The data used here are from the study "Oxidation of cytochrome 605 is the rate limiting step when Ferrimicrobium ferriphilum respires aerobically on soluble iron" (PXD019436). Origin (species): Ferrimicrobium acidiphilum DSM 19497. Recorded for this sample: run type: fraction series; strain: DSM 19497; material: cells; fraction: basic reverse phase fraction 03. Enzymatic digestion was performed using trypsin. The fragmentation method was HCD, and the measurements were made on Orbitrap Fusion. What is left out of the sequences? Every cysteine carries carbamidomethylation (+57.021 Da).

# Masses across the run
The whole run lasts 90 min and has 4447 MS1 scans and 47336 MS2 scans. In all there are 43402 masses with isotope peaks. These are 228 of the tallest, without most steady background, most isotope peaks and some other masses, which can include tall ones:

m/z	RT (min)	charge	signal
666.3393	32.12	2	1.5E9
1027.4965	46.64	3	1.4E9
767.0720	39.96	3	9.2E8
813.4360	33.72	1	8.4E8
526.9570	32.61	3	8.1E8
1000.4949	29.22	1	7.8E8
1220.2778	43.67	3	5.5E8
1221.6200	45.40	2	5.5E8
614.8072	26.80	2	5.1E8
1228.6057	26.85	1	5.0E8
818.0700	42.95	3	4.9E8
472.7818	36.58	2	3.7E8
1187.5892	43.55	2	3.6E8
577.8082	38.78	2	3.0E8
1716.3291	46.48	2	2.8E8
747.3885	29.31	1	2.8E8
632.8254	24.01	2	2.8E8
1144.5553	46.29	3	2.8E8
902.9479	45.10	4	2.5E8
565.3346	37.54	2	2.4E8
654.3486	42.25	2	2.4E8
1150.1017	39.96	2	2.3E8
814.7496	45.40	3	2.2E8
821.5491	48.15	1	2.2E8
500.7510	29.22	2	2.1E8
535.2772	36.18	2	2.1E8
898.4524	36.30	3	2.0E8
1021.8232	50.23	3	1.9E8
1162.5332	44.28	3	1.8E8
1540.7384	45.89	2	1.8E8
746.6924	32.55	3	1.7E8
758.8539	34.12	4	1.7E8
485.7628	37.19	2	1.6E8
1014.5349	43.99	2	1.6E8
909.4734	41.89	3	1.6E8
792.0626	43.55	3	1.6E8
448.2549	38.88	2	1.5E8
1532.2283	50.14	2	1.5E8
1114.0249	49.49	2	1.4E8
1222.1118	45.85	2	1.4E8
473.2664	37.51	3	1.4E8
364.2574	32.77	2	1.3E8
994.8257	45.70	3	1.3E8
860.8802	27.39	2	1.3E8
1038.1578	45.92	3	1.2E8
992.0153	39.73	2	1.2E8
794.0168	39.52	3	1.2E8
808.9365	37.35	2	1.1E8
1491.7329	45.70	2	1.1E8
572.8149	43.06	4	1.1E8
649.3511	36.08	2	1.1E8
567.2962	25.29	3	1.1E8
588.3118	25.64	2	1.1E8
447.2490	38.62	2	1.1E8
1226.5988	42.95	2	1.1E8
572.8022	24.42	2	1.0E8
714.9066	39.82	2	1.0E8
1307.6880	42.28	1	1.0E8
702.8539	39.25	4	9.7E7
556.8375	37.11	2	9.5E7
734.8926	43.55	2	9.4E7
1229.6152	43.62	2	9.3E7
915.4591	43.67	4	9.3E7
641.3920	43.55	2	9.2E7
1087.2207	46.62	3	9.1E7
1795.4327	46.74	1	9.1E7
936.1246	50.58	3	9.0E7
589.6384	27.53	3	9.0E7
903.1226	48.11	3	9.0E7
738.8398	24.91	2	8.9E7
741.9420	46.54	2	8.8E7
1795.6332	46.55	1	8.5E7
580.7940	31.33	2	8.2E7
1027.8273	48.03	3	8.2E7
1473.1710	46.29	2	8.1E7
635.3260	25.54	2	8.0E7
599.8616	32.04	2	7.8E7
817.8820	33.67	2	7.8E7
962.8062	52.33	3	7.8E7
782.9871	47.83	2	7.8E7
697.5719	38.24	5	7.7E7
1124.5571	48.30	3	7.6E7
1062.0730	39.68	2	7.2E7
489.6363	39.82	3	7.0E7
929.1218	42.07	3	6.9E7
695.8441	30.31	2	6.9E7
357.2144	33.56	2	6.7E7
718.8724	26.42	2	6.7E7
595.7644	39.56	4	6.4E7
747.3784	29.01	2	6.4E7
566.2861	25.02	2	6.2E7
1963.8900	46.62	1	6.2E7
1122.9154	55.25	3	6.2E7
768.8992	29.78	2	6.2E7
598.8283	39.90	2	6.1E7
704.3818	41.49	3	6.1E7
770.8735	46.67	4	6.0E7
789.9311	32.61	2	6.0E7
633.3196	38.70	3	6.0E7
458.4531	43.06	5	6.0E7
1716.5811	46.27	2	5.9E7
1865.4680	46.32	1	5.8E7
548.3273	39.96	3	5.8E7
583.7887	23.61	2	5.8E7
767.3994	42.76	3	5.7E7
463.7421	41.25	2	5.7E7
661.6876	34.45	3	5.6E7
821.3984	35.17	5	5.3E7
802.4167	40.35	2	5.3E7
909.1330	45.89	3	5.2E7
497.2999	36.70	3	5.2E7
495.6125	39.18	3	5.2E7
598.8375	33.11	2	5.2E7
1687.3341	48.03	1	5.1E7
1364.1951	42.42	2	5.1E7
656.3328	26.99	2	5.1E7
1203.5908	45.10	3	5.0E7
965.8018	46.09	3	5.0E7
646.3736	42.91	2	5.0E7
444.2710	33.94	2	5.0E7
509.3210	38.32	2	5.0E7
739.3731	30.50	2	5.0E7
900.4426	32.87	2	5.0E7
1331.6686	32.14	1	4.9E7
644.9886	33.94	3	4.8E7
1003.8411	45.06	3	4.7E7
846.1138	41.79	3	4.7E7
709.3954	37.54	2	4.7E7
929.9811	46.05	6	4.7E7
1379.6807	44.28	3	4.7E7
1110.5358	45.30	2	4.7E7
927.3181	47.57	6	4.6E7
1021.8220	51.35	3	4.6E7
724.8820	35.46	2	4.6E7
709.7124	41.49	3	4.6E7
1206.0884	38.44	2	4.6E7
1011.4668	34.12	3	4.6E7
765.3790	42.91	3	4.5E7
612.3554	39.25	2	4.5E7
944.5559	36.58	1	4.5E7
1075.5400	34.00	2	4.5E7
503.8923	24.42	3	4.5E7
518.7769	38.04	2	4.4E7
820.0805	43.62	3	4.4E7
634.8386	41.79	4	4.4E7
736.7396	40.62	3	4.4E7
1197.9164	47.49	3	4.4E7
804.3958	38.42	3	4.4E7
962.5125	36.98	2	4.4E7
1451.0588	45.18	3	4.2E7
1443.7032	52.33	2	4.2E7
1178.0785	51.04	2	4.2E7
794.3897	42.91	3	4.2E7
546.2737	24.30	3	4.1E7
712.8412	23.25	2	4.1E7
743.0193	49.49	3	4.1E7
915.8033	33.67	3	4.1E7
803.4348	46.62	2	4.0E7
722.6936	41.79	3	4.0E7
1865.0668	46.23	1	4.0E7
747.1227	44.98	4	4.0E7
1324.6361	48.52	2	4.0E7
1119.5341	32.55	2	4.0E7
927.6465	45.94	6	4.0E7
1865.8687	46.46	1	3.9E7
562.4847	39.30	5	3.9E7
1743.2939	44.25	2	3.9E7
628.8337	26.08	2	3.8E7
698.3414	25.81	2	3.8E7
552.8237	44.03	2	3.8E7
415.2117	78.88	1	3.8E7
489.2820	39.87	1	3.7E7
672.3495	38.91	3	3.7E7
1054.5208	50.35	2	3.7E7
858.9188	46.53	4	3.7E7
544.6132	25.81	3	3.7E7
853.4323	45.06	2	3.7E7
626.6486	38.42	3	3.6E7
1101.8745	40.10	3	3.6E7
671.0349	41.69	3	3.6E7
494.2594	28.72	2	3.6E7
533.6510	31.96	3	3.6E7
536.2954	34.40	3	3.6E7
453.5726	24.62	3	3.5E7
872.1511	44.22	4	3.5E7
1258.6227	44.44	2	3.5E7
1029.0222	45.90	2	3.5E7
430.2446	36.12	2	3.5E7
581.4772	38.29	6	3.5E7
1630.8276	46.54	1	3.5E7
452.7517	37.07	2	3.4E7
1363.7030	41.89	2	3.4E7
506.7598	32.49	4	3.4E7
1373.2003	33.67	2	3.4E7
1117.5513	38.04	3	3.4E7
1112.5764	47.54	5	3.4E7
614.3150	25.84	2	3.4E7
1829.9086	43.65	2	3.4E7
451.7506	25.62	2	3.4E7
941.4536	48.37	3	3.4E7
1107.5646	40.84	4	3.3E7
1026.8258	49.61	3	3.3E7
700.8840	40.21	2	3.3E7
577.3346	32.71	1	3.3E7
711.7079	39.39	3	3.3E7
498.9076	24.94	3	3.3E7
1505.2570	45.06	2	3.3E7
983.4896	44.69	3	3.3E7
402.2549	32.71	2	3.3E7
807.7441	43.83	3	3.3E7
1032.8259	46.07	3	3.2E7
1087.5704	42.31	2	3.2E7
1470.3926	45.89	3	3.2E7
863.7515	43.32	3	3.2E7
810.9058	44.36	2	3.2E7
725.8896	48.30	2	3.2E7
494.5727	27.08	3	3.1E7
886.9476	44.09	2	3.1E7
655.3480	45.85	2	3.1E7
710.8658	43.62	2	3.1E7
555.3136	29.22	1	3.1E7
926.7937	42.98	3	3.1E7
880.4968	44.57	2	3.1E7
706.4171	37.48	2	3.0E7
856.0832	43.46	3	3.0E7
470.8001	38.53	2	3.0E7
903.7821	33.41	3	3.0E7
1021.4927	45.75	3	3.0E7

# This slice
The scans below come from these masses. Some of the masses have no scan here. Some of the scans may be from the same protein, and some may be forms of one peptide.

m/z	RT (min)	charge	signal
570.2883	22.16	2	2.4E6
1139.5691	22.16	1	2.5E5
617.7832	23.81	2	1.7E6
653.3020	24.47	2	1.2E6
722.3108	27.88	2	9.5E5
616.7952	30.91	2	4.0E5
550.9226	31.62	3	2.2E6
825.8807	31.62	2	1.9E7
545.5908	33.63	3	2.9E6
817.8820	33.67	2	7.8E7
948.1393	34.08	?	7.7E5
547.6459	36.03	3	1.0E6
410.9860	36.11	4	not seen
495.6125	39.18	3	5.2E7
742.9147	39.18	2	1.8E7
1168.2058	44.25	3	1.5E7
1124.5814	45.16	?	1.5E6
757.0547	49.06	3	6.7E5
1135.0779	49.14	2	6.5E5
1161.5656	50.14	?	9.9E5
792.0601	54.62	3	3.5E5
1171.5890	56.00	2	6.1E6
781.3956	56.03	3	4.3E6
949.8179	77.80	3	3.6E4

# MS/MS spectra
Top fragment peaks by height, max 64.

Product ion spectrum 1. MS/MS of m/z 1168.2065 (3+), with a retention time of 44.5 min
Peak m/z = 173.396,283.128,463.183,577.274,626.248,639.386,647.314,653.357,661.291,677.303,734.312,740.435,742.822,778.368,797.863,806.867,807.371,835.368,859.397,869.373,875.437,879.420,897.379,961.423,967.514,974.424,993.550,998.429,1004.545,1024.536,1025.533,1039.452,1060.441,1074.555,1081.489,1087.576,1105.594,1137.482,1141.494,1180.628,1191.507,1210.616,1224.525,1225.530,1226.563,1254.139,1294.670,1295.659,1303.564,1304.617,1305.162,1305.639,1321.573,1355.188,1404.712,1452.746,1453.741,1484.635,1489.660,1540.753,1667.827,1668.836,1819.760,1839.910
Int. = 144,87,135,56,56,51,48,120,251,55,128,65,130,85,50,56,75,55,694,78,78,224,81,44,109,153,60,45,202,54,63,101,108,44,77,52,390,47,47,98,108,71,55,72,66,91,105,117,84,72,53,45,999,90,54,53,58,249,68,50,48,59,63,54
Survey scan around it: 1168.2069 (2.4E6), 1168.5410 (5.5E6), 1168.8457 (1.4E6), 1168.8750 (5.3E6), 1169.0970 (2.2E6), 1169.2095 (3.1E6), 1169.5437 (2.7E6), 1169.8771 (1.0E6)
Best hit: none found

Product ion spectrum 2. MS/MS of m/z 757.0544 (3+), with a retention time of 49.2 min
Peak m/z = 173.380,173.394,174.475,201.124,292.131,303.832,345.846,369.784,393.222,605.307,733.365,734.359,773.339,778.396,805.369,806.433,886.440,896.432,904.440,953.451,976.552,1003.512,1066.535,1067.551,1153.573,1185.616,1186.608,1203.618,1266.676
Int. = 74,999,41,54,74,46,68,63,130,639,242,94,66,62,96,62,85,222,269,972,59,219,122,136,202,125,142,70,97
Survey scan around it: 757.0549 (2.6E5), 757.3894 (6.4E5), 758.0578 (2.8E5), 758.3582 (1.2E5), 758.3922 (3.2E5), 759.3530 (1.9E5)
Best hit: LSGFGVDEVVLSLGYQPDAFR - 99%
Peaks accounted for:
393.222 y3
605.307 y5
733.365 y6
896.432 y7
953.451 y8
1066.535 y9
1153.573 y10
201.124 b2
805.369 b8
904.440 b9
1003.512 b10
1203.618 b12
886.440 b9-H2O
1185.616 b12-H2O
292.131 YQ internal

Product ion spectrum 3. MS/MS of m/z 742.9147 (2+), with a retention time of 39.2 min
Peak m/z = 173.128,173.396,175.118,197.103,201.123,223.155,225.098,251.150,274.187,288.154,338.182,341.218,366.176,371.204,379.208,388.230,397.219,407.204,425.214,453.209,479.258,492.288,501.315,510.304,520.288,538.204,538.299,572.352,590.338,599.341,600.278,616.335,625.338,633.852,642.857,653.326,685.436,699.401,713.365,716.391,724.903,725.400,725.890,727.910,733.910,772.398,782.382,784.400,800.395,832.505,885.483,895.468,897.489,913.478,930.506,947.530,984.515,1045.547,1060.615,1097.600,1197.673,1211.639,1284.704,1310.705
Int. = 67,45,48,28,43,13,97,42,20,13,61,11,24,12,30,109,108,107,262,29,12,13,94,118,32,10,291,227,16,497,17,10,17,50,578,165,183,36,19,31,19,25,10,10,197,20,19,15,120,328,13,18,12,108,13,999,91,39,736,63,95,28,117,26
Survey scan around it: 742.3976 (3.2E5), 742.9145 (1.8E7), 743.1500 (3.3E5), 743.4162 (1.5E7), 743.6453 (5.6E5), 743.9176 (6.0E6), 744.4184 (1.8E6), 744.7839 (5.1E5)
Best hit: SLSHLDFLAINVR - 99%
Peaks accounted for:
175.118 y1
274.187 y2
388.230 y3
501.315 y4
572.352 y5
685.436 y6
832.505 y7
947.530 y8
1060.615 y9
1197.673 y10
599.341 y10^2+
1284.704 y11
642.857 y11^2+
699.401 y12^2+
201.123 b2
288.154 b3
425.214 b4
538.299 b5
653.326 b6
800.395 b7
913.478 b8
984.515 b9
1097.600 b10
1211.639 b11
1310.705 b12
371.204 y3-NH3
930.506 y8-NH3
590.338 y10-H2O^2+
633.852 y11-H2O^2+
407.204 b4-H2O
520.288 b5-H2O
782.382 b7-H2O
895.468 b8-H2O
173.128 a2
397.219 a4
510.304 a5
772.398 a7
885.483 a8
733.910 precursor-H2O^2+
197.103 SH-CO internal
223.155 HL-CO internal
225.098 SH internal
251.150 HL internal
338.182 LSH internal
366.176 HLD internal
453.209 SHLD internal

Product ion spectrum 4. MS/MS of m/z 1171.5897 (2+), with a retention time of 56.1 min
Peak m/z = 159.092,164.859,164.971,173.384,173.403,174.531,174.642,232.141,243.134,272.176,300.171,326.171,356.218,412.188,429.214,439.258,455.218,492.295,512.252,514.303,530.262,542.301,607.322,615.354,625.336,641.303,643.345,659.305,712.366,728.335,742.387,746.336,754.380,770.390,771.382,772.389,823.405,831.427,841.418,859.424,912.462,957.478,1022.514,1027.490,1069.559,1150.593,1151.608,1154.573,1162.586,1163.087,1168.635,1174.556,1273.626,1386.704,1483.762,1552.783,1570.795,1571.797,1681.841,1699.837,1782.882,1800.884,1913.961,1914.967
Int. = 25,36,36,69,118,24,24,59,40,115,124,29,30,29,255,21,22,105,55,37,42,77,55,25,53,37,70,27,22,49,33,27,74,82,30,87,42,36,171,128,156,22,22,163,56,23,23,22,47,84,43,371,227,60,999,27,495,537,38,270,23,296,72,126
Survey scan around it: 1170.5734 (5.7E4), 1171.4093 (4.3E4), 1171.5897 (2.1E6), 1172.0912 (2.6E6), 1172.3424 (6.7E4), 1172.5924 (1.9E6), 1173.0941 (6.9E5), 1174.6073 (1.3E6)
Best hit: WLELTESPIVFDAAYDFLGR - 99%
Peaks accounted for:
232.141 y2
492.295 y4
607.322 y5
770.390 y6
841.418 y7
912.462 y8
1027.490 y9
1174.556 y10
1273.626 y11
1386.704 y12
1483.762 y13
742.387 y13^2+
1570.795 y14
1699.837 y15
1800.884 y16
1913.961 y17
957.478 y17^2+
300.171 b2
429.214 b3
542.301 b4
643.345 b5
772.389 b6
859.424 b7
1069.559 b9
1168.635 b10
823.405 y7-H2O
1552.783 y14-H2O
1681.841 y15-H2O
1782.882 y16-H2O
625.336 b5-H2O
754.380 b6-H2O
272.176 a2
514.303 a4
615.354 a5
831.427 a7
1162.586 precursor-H2O^2+
1163.087 precursor-NH3^2+
243.134 LE internal
356.218 LEL internal
159.092 immonium W
1571.797 y14 isotope
1914.967 y17 isotope

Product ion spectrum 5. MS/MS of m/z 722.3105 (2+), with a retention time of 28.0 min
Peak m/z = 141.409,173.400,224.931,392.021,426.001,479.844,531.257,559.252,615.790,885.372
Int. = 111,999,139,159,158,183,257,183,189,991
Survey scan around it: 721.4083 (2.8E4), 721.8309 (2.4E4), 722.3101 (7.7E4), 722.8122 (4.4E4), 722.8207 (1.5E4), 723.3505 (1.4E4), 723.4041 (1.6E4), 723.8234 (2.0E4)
Best hit: ISDGWPNDGPDDR - 60%
Peaks accounted for:
559.252 b5
885.372 b8
531.257 a5

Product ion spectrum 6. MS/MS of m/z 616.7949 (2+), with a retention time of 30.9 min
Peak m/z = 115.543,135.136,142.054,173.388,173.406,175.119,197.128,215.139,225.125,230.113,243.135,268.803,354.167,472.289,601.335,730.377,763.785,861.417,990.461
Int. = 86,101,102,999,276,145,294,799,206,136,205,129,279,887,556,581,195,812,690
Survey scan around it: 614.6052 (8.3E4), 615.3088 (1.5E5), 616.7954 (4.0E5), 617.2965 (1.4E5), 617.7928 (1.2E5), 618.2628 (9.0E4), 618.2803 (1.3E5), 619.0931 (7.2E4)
Best hit: ELEMEEPSLR - 99%
Peaks accounted for:
175.119 y1
472.289 y4
601.335 y5
730.377 y6
861.417 y7
990.461 y8
243.135 b2
225.125 b2-H2O
354.167 b3-H2O
215.139 a2

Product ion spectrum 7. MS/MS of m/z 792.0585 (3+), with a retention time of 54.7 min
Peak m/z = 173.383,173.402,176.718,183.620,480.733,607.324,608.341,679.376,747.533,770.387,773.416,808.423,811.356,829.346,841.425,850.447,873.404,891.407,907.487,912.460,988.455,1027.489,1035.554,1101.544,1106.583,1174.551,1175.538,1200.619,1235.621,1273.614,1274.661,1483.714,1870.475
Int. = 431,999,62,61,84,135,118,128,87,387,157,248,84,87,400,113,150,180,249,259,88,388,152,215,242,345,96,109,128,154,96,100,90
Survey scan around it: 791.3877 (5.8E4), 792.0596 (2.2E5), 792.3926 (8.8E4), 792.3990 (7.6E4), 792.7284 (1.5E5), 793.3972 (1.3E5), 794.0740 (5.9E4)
Best hit: W(+31.99)LELTESPIVFDAAYDFLGR - 35%
Peaks accounted for:
607.324 y5
770.387 y6
841.425 y7
912.460 y8
1027.489 y9
1174.551 y10
1273.614 y11
891.407 b7
988.455 b8
1101.544 b9
1200.619 b10
873.404 b7-H2O

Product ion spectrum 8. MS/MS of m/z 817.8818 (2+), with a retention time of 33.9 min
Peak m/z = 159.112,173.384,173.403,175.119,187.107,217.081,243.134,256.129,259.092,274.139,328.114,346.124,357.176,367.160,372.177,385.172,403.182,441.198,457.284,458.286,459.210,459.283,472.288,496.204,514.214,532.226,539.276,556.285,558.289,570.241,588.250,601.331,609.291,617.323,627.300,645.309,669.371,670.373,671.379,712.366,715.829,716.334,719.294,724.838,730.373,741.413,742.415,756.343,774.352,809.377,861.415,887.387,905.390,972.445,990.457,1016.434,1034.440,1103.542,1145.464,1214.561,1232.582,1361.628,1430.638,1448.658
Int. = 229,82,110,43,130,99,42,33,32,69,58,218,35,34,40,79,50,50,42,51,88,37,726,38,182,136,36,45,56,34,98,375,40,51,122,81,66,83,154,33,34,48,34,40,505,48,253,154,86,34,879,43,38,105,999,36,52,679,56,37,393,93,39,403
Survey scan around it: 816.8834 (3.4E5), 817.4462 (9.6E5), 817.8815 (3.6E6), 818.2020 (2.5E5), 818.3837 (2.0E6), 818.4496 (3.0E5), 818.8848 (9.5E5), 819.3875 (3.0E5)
Compared with scan 6, the neutral mass is about 402.17 Da heavier. Recurring here: that scan's y1, y4, y5, y6, y7 and y8. Moved by the same mass: that scan's b2 to 645.309 (b6 here).
Best hit: SVSEELEMEEPSLR - 99%
Peaks accounted for:
175.119 y1
472.288 y4
601.331 y5
730.373 y6
861.415 y7
990.457 y8
1103.542 y9
1232.582 y10
1361.628 y11
1448.658 y12
724.838 y12^2+
187.107 b2
274.139 b3
403.182 b4
532.226 b5
645.309 b6
774.352 b7
905.390 b8
1034.440 b9
712.366 y6-H2O
972.445 y8-H2O
1430.638 y12-H2O
715.829 y12-H2O^2+
256.129 b3-H2O
385.172 b4-H2O
514.214 b5-H2O
627.300 b6-H2O
756.343 b7-H2O
887.387 b8-H2O
1145.464 b10-H2O
159.112 a2
809.377 precursor-NH3^2+
217.081 SE internal
243.134 EL internal
259.092 EE internal
328.114 SEE-H2O internal
346.124 SEE internal
372.177 EEL internal
459.210 SEEL internal
716.334 y12-H2O^2+ isotope

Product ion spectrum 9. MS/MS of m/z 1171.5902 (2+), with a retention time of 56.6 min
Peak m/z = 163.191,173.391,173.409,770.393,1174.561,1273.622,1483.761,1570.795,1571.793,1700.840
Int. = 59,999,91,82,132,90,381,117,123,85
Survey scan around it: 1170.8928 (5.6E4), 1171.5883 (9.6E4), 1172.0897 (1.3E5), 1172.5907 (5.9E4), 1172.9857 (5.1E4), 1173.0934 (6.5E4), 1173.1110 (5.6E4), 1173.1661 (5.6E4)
Same precursor as scan 4 and at about the same time. Shared peaks include scan 4's y6, y10, y11, y13 and y14.
Best hit: WLELTESPIVFDAAYDFLGR - 90%
Peaks accounted for:
770.393 y6
1174.561 y10
1273.622 y11
1483.761 y13
1570.795 y14
1571.793 y14 isotope

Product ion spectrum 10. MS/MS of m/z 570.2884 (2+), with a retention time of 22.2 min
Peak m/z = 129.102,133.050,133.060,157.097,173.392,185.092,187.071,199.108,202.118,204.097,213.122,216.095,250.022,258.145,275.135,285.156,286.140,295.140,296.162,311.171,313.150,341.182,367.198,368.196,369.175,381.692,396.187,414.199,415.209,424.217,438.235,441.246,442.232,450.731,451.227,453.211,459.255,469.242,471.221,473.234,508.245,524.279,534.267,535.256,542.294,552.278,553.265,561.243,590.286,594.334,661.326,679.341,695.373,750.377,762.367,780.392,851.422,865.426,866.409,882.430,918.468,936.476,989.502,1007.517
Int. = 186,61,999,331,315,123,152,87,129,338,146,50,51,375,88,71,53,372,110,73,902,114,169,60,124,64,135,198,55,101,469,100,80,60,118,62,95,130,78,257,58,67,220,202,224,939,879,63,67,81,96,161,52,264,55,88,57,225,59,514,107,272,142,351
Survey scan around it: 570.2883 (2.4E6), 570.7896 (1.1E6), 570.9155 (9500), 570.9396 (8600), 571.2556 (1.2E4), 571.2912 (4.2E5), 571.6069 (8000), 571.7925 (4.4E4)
Best hit: GVTPSQPPTAAN - 99%
Peaks accounted for:
133.060 y1
204.097 y2
275.135 y3
473.234 y5
882.430 y9
157.097 b2
258.145 b3
442.232 b5
936.476 b10
1007.517 b11
187.071 y2-NH3
424.217 b5-H2O
552.278 b6-H2O
553.265 b6-NH3
918.468 b10-H2O
989.502 b11-H2O
129.102 a2
185.092 PS internal
199.108 TP internal
216.095 SQ internal
286.140 TPS internal
295.140 PSQ-H2O internal
296.162 PPT internal
313.150 PSQ internal
341.182 PTAA internal
367.198 PPTA internal
414.199 TPSQ internal
438.235 PPTAA internal

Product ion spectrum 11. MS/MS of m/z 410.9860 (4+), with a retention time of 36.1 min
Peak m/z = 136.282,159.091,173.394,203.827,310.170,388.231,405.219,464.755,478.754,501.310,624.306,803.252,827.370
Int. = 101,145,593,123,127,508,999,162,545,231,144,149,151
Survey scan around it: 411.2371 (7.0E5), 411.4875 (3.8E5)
Best hit: RSLSHLDFLAINVR - 90%
Peaks accounted for:
388.231 y3
501.310 y4
405.219 b7^2+
478.754 b8^2+

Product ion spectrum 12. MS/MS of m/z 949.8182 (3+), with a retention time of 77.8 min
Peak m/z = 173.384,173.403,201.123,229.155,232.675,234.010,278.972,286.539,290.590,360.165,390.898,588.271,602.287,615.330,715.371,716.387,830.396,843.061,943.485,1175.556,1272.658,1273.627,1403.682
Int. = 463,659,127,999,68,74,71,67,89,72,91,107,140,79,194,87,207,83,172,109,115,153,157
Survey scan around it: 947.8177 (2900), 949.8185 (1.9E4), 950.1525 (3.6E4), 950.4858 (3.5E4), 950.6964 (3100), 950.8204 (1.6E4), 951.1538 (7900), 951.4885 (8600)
Best hit: DIPDFLEISLEMLGEAEVFTAGQIPL - 60%
Peaks accounted for:
229.155 y2
588.271 b5
830.396 b7
943.485 b8
1272.658 b11
1403.682 b12
201.123 a2
602.287 PDFLE internal
715.371 PDFLEI internal

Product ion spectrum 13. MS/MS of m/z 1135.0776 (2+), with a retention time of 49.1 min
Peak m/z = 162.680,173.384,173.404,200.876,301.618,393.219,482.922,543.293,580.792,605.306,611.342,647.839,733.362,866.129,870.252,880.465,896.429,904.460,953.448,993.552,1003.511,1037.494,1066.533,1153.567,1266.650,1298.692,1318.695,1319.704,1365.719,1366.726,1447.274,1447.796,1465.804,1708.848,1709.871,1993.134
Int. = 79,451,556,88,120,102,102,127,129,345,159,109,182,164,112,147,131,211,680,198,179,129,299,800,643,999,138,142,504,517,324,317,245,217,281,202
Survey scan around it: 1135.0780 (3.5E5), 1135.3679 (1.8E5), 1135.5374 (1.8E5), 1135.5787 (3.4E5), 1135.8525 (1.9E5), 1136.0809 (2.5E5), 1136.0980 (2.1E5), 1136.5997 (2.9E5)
The same neutral mass as scan 2, in a different charge state and at about the same time. Shared peaks include scan 2's b10, y5, y6, y7, y8, y9 and y10.
Best hit: LSGFGVDEVVLSLGYQPDAFR - 99%
Peaks accounted for:
605.306 y5
733.362 y6
896.429 y7
953.448 y8
1066.533 y9
1153.567 y10
1266.650 y11
1365.719 y12
1708.848 y15
904.460 y16^2+
1003.511 b10
543.293 b6-H2O
1298.692 b13-H2O
1366.726 y12 isotope

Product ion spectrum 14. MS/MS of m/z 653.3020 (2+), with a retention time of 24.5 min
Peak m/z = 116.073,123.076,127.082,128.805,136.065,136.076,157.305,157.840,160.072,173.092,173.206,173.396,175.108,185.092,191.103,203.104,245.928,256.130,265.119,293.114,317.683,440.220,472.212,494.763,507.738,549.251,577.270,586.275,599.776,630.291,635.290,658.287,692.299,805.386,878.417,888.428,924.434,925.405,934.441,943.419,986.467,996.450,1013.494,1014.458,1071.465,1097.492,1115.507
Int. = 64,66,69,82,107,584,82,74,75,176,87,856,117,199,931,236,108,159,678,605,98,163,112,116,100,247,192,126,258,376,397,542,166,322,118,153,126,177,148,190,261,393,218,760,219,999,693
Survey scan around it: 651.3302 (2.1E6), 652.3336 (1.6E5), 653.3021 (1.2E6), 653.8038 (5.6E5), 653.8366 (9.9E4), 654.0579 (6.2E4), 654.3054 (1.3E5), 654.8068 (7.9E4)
Best hit: YEIDHPTSATTA - 80%
Peaks accounted for:
191.103 y2
1013.494 y10
293.114 b2
658.287 b5
943.419 b8
472.212 b8^2+
1014.458 b9
507.738 b9^2+
1115.507 b10
173.092 y2-H2O
925.405 b8-H2O
996.450 b9-H2O
1097.492 b10-H2O
549.251 b10-H2O^2+
599.776 b11-H2O^2+
265.119 a2
630.291 a5
986.467 a9
175.108 TT-CO internal
185.092 TT-H2O internal
203.104 TT internal
136.076 immonium Y

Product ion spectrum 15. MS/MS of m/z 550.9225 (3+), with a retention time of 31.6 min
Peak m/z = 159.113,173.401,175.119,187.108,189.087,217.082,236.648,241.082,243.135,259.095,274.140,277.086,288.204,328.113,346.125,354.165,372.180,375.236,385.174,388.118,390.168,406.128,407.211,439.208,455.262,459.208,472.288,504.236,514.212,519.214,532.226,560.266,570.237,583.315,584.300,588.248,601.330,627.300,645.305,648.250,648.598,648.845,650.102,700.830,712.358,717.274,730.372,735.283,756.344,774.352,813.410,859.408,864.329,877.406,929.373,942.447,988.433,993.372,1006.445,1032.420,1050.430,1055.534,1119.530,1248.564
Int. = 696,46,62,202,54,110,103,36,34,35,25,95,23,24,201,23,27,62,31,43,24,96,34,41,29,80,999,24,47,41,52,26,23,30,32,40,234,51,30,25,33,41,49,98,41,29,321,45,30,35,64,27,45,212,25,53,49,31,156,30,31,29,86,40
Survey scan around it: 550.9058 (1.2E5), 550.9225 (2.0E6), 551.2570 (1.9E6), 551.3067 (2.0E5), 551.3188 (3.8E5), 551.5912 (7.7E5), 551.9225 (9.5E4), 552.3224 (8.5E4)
Relative to scan 8, this peptide measures about 16.00 Da heavier. The peaks in common include scan 8's b3, b5, b6, b7, y1, y4, y5 and y6. Shifted by that mass: scan 8's b9 to 1050.430, y7 to 877.406, y8 to 1006.445, y9 to 1119.530, y10 to 1248.564.
Best hit: SVSEELEM(+15.99)EEPSLR - 99%
Peaks accounted for:
175.119 y1
288.204 y2
375.236 y3
472.288 y4
236.648 y4^2+
601.330 y5
730.372 y6
877.406 y7
439.208 y7^2+
1006.445 y8
1119.530 y9
560.266 y9^2+
1248.564 y10
187.108 b2
274.140 b3
532.226 b5
645.305 b6
774.352 b7
1050.430 b9
455.262 y4-NH3
583.315 y5-H2O
584.300 y5-NH3
712.358 y6-H2O
813.410 y7-CH4SO
407.211 y7-CH4SO^2+
942.447 y8-CH4SO
988.433 y8-H2O
1055.534 y9-CH4SO
385.174 b4-H2O
514.212 b5-H2O
627.300 b6-H2O
756.344 b7-H2O
1032.420 b9-H2O
159.113 a2
189.087 SE-CO internal
217.082 SE internal
241.082 EE-H2O internal
243.135 EL internal
259.095 EE internal
277.086 EM(+15.99) internal
328.113 SEE-H2O internal
346.125 SEE internal
388.118 EM(+15.99)E-H2O internal
390.168 LEM(+15.99) internal
406.128 EM(+15.99)E internal
459.208 SEEL internal
519.214 ELEM(+15.99) internal

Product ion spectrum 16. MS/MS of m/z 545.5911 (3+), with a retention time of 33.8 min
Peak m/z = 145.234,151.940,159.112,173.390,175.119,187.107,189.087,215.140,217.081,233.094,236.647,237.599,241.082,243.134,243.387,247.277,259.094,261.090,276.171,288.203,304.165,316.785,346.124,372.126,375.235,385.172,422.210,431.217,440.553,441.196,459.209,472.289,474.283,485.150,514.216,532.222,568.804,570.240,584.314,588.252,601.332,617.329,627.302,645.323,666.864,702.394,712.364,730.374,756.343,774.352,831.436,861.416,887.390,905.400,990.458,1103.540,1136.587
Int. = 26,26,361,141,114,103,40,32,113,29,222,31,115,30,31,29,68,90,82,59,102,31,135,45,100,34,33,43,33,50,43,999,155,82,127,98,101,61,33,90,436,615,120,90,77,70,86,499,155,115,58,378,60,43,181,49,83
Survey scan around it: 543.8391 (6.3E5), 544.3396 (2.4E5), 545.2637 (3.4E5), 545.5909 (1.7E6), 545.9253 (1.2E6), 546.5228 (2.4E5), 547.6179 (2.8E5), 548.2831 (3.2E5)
Same neutral mass as scan 8, at another charge and at about the same time. The peaks in common include scan 8's b8, y1, y4, y5, y6, y7, y8 and y9.
Best hit: SVSEELEMEEPSLR - 99%
Peaks accounted for:
175.119 y1
288.203 y2
375.235 y3
472.289 y4
236.647 y4^2+
601.332 y5
730.374 y6
861.416 y7
990.458 y8
1103.540 y9
187.107 b2
532.222 b5
774.352 b7
905.400 b8
712.364 y6-H2O
422.210 y7-H2O^2+
385.172 b4-H2O
514.216 b5-H2O
627.302 b6-H2O
756.343 b7-H2O
887.390 b8-H2O
159.112 a2
189.087 SE-CO internal
215.140 EL-CO internal
217.081 SE internal
233.094 EM-CO internal
241.082 EE-H2O internal
243.134 EL internal
259.094 EE internal
261.090 EM internal
346.124 SEE internal
459.209 SEEL internal

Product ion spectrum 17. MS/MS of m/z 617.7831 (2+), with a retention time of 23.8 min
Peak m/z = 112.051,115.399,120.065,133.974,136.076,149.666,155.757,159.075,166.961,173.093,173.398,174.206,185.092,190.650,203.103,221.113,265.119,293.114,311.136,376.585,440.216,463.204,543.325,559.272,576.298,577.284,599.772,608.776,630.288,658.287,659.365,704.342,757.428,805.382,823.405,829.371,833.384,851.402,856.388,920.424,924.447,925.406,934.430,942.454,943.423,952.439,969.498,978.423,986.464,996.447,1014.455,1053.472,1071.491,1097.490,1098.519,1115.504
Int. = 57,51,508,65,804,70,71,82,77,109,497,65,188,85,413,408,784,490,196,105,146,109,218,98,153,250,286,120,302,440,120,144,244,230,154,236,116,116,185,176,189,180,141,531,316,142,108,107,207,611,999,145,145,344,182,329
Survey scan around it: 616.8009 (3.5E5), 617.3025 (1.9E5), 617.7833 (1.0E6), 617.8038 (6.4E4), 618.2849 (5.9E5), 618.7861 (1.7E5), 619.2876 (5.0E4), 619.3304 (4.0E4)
Best hit: YEIDHPTSATT - 99%
Peaks accounted for:
120.065 y1
221.113 y2
577.284 y6
829.371 y8
942.454 y9
1071.491 y10
293.114 b2
658.287 b5
856.388 b7
943.423 b8
1014.455 b9
1115.504 b10
203.103 y2-H2O
559.272 y6-H2O
924.447 y9-H2O
925.406 b8-H2O
463.204 b8-H2O^2+
996.447 b9-H2O
1097.490 b10-H2O
265.119 a2
630.288 a5
986.464 a9
608.776 precursor-H2O^2+
159.075 SA internal
173.093 AT internal
136.076 immonium Y

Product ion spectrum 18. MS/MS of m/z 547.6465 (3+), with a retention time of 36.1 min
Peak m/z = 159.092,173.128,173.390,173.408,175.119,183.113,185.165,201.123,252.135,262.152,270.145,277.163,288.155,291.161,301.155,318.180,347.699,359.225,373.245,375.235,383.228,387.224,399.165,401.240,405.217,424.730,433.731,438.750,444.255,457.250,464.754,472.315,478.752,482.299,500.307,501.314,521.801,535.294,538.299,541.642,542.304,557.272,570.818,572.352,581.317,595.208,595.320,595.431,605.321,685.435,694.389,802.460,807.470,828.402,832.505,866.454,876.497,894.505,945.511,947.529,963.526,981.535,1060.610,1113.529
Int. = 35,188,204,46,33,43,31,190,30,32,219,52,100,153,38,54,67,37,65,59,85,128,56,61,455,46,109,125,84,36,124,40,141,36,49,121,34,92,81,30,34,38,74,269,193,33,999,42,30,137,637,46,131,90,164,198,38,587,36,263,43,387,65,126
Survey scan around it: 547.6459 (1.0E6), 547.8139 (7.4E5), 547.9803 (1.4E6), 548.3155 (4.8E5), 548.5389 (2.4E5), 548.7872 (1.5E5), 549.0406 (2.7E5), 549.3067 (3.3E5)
The same neutral mass as scan 11, in a different charge state and at about the same time. The peaks in common include that scan's b7^2+, b8^2+ and y4.
Best hit: RSLSHLDFLAINVR - 99%
Peaks accounted for:
175.119 y1
501.314 y4
572.352 y5
685.435 y6
832.505 y7
947.529 y8
1060.610 y9
444.255 b4
581.317 b5
291.161 b5^2+
347.699 b6^2+
405.217 b7^2+
478.752 b8^2+
535.294 b9^2+
570.818 b10^2+
521.801 y9-H2O^2+
541.642 precursor-H2O^3+
270.145 SLS-H2O internal
288.155 SLS internal

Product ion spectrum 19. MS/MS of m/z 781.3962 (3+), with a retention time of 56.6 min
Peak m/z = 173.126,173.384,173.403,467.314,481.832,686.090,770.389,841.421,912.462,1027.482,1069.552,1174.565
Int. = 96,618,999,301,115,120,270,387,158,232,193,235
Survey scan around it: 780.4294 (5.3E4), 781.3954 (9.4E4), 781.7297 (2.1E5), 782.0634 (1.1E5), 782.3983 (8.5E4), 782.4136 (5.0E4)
The same neutral mass as scan 4, in a different charge state and at about the same time. The peaks in common include scan 4's b9, y6, y7, y8, y9 and y10.
Best hit: WLELTESPIVFDAAYDFLGR - 90%
Peaks accounted for:
770.389 y6
841.421 y7
912.462 y8
1027.482 y9
1174.565 y10
1069.552 b9

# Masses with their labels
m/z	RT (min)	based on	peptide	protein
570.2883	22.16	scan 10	GVTPSQPPTAAN	Uncharacterized protein (A0A0D8FYY8)
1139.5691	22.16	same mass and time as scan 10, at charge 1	GVTPSQPPTAAN	Uncharacterized protein (A0A0D8FYY8)
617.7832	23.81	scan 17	YEIDHPTSATT	Uncharacterized protein (A0A0D8FYY8)
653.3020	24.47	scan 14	YEIDHPTSATTA (uncertain)	Uncharacterized protein (A0A0D8FYY8), if the peptide is right
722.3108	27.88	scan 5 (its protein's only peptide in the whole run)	ISDGWPNDGPDDR (uncertain)	Pyridoxamine 5'-phosphate oxidase (A0A0D8FS44), if the peptide is right (rests on one peptide)
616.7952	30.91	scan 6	ELEMEEPSLR	rplY
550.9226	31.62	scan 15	SVSEELEM(+15.99)EEPSLR	rplY
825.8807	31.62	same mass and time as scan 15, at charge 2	SVSEELEM(+15.99)EEPSLR	rplY
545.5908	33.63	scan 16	SVSEELEMEEPSLR	rplY
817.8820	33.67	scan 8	SVSEELEMEEPSLR	rplY
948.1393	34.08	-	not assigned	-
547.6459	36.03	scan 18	RSLSHLDFLAINVR	rplY
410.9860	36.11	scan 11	RSLSHLDFLAINVR	rplY
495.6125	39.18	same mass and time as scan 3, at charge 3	SLSHLDFLAINVR	rplY
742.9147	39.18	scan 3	SLSHLDFLAINVR	rplY
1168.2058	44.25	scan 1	not assigned	-
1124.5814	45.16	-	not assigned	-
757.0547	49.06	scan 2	LSGFGVDEVVLSLGYQPDAFR	hddC1
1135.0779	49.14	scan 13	LSGFGVDEVVLSLGYQPDAFR	hddC1
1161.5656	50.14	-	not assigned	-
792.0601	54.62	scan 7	W(+31.99)LELTESPIVFDAAYDFLGR (only a guess)	moaE1, if the peptide is right
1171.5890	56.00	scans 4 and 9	WLELTESPIVFDAAYDFLGR	moaE1
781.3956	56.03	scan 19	WLELTESPIVFDAAYDFLGR	moaE1
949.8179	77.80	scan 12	DIPDFLEISLEMLGEAEVFTAGQIPL (uncertain)	rplY, if the peptide is right

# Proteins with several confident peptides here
- Scans 3, 6, 8, 11, 15, 16 and 18: 4 peptides of 50S ribosomal protein L25 (rplY, A0A0D8FUX0). These scans cover residues 84-97 and 108-121 of its 174 residues. Scan 12 may belong here too.
- Scans 10 and 17: 2 peptides of Uncharacterized protein (FEAC_00890, A0A0D8FYY8). These scans cover residues 50-60 and 197-208 of its 254 residues. Scan 14 may belong here too.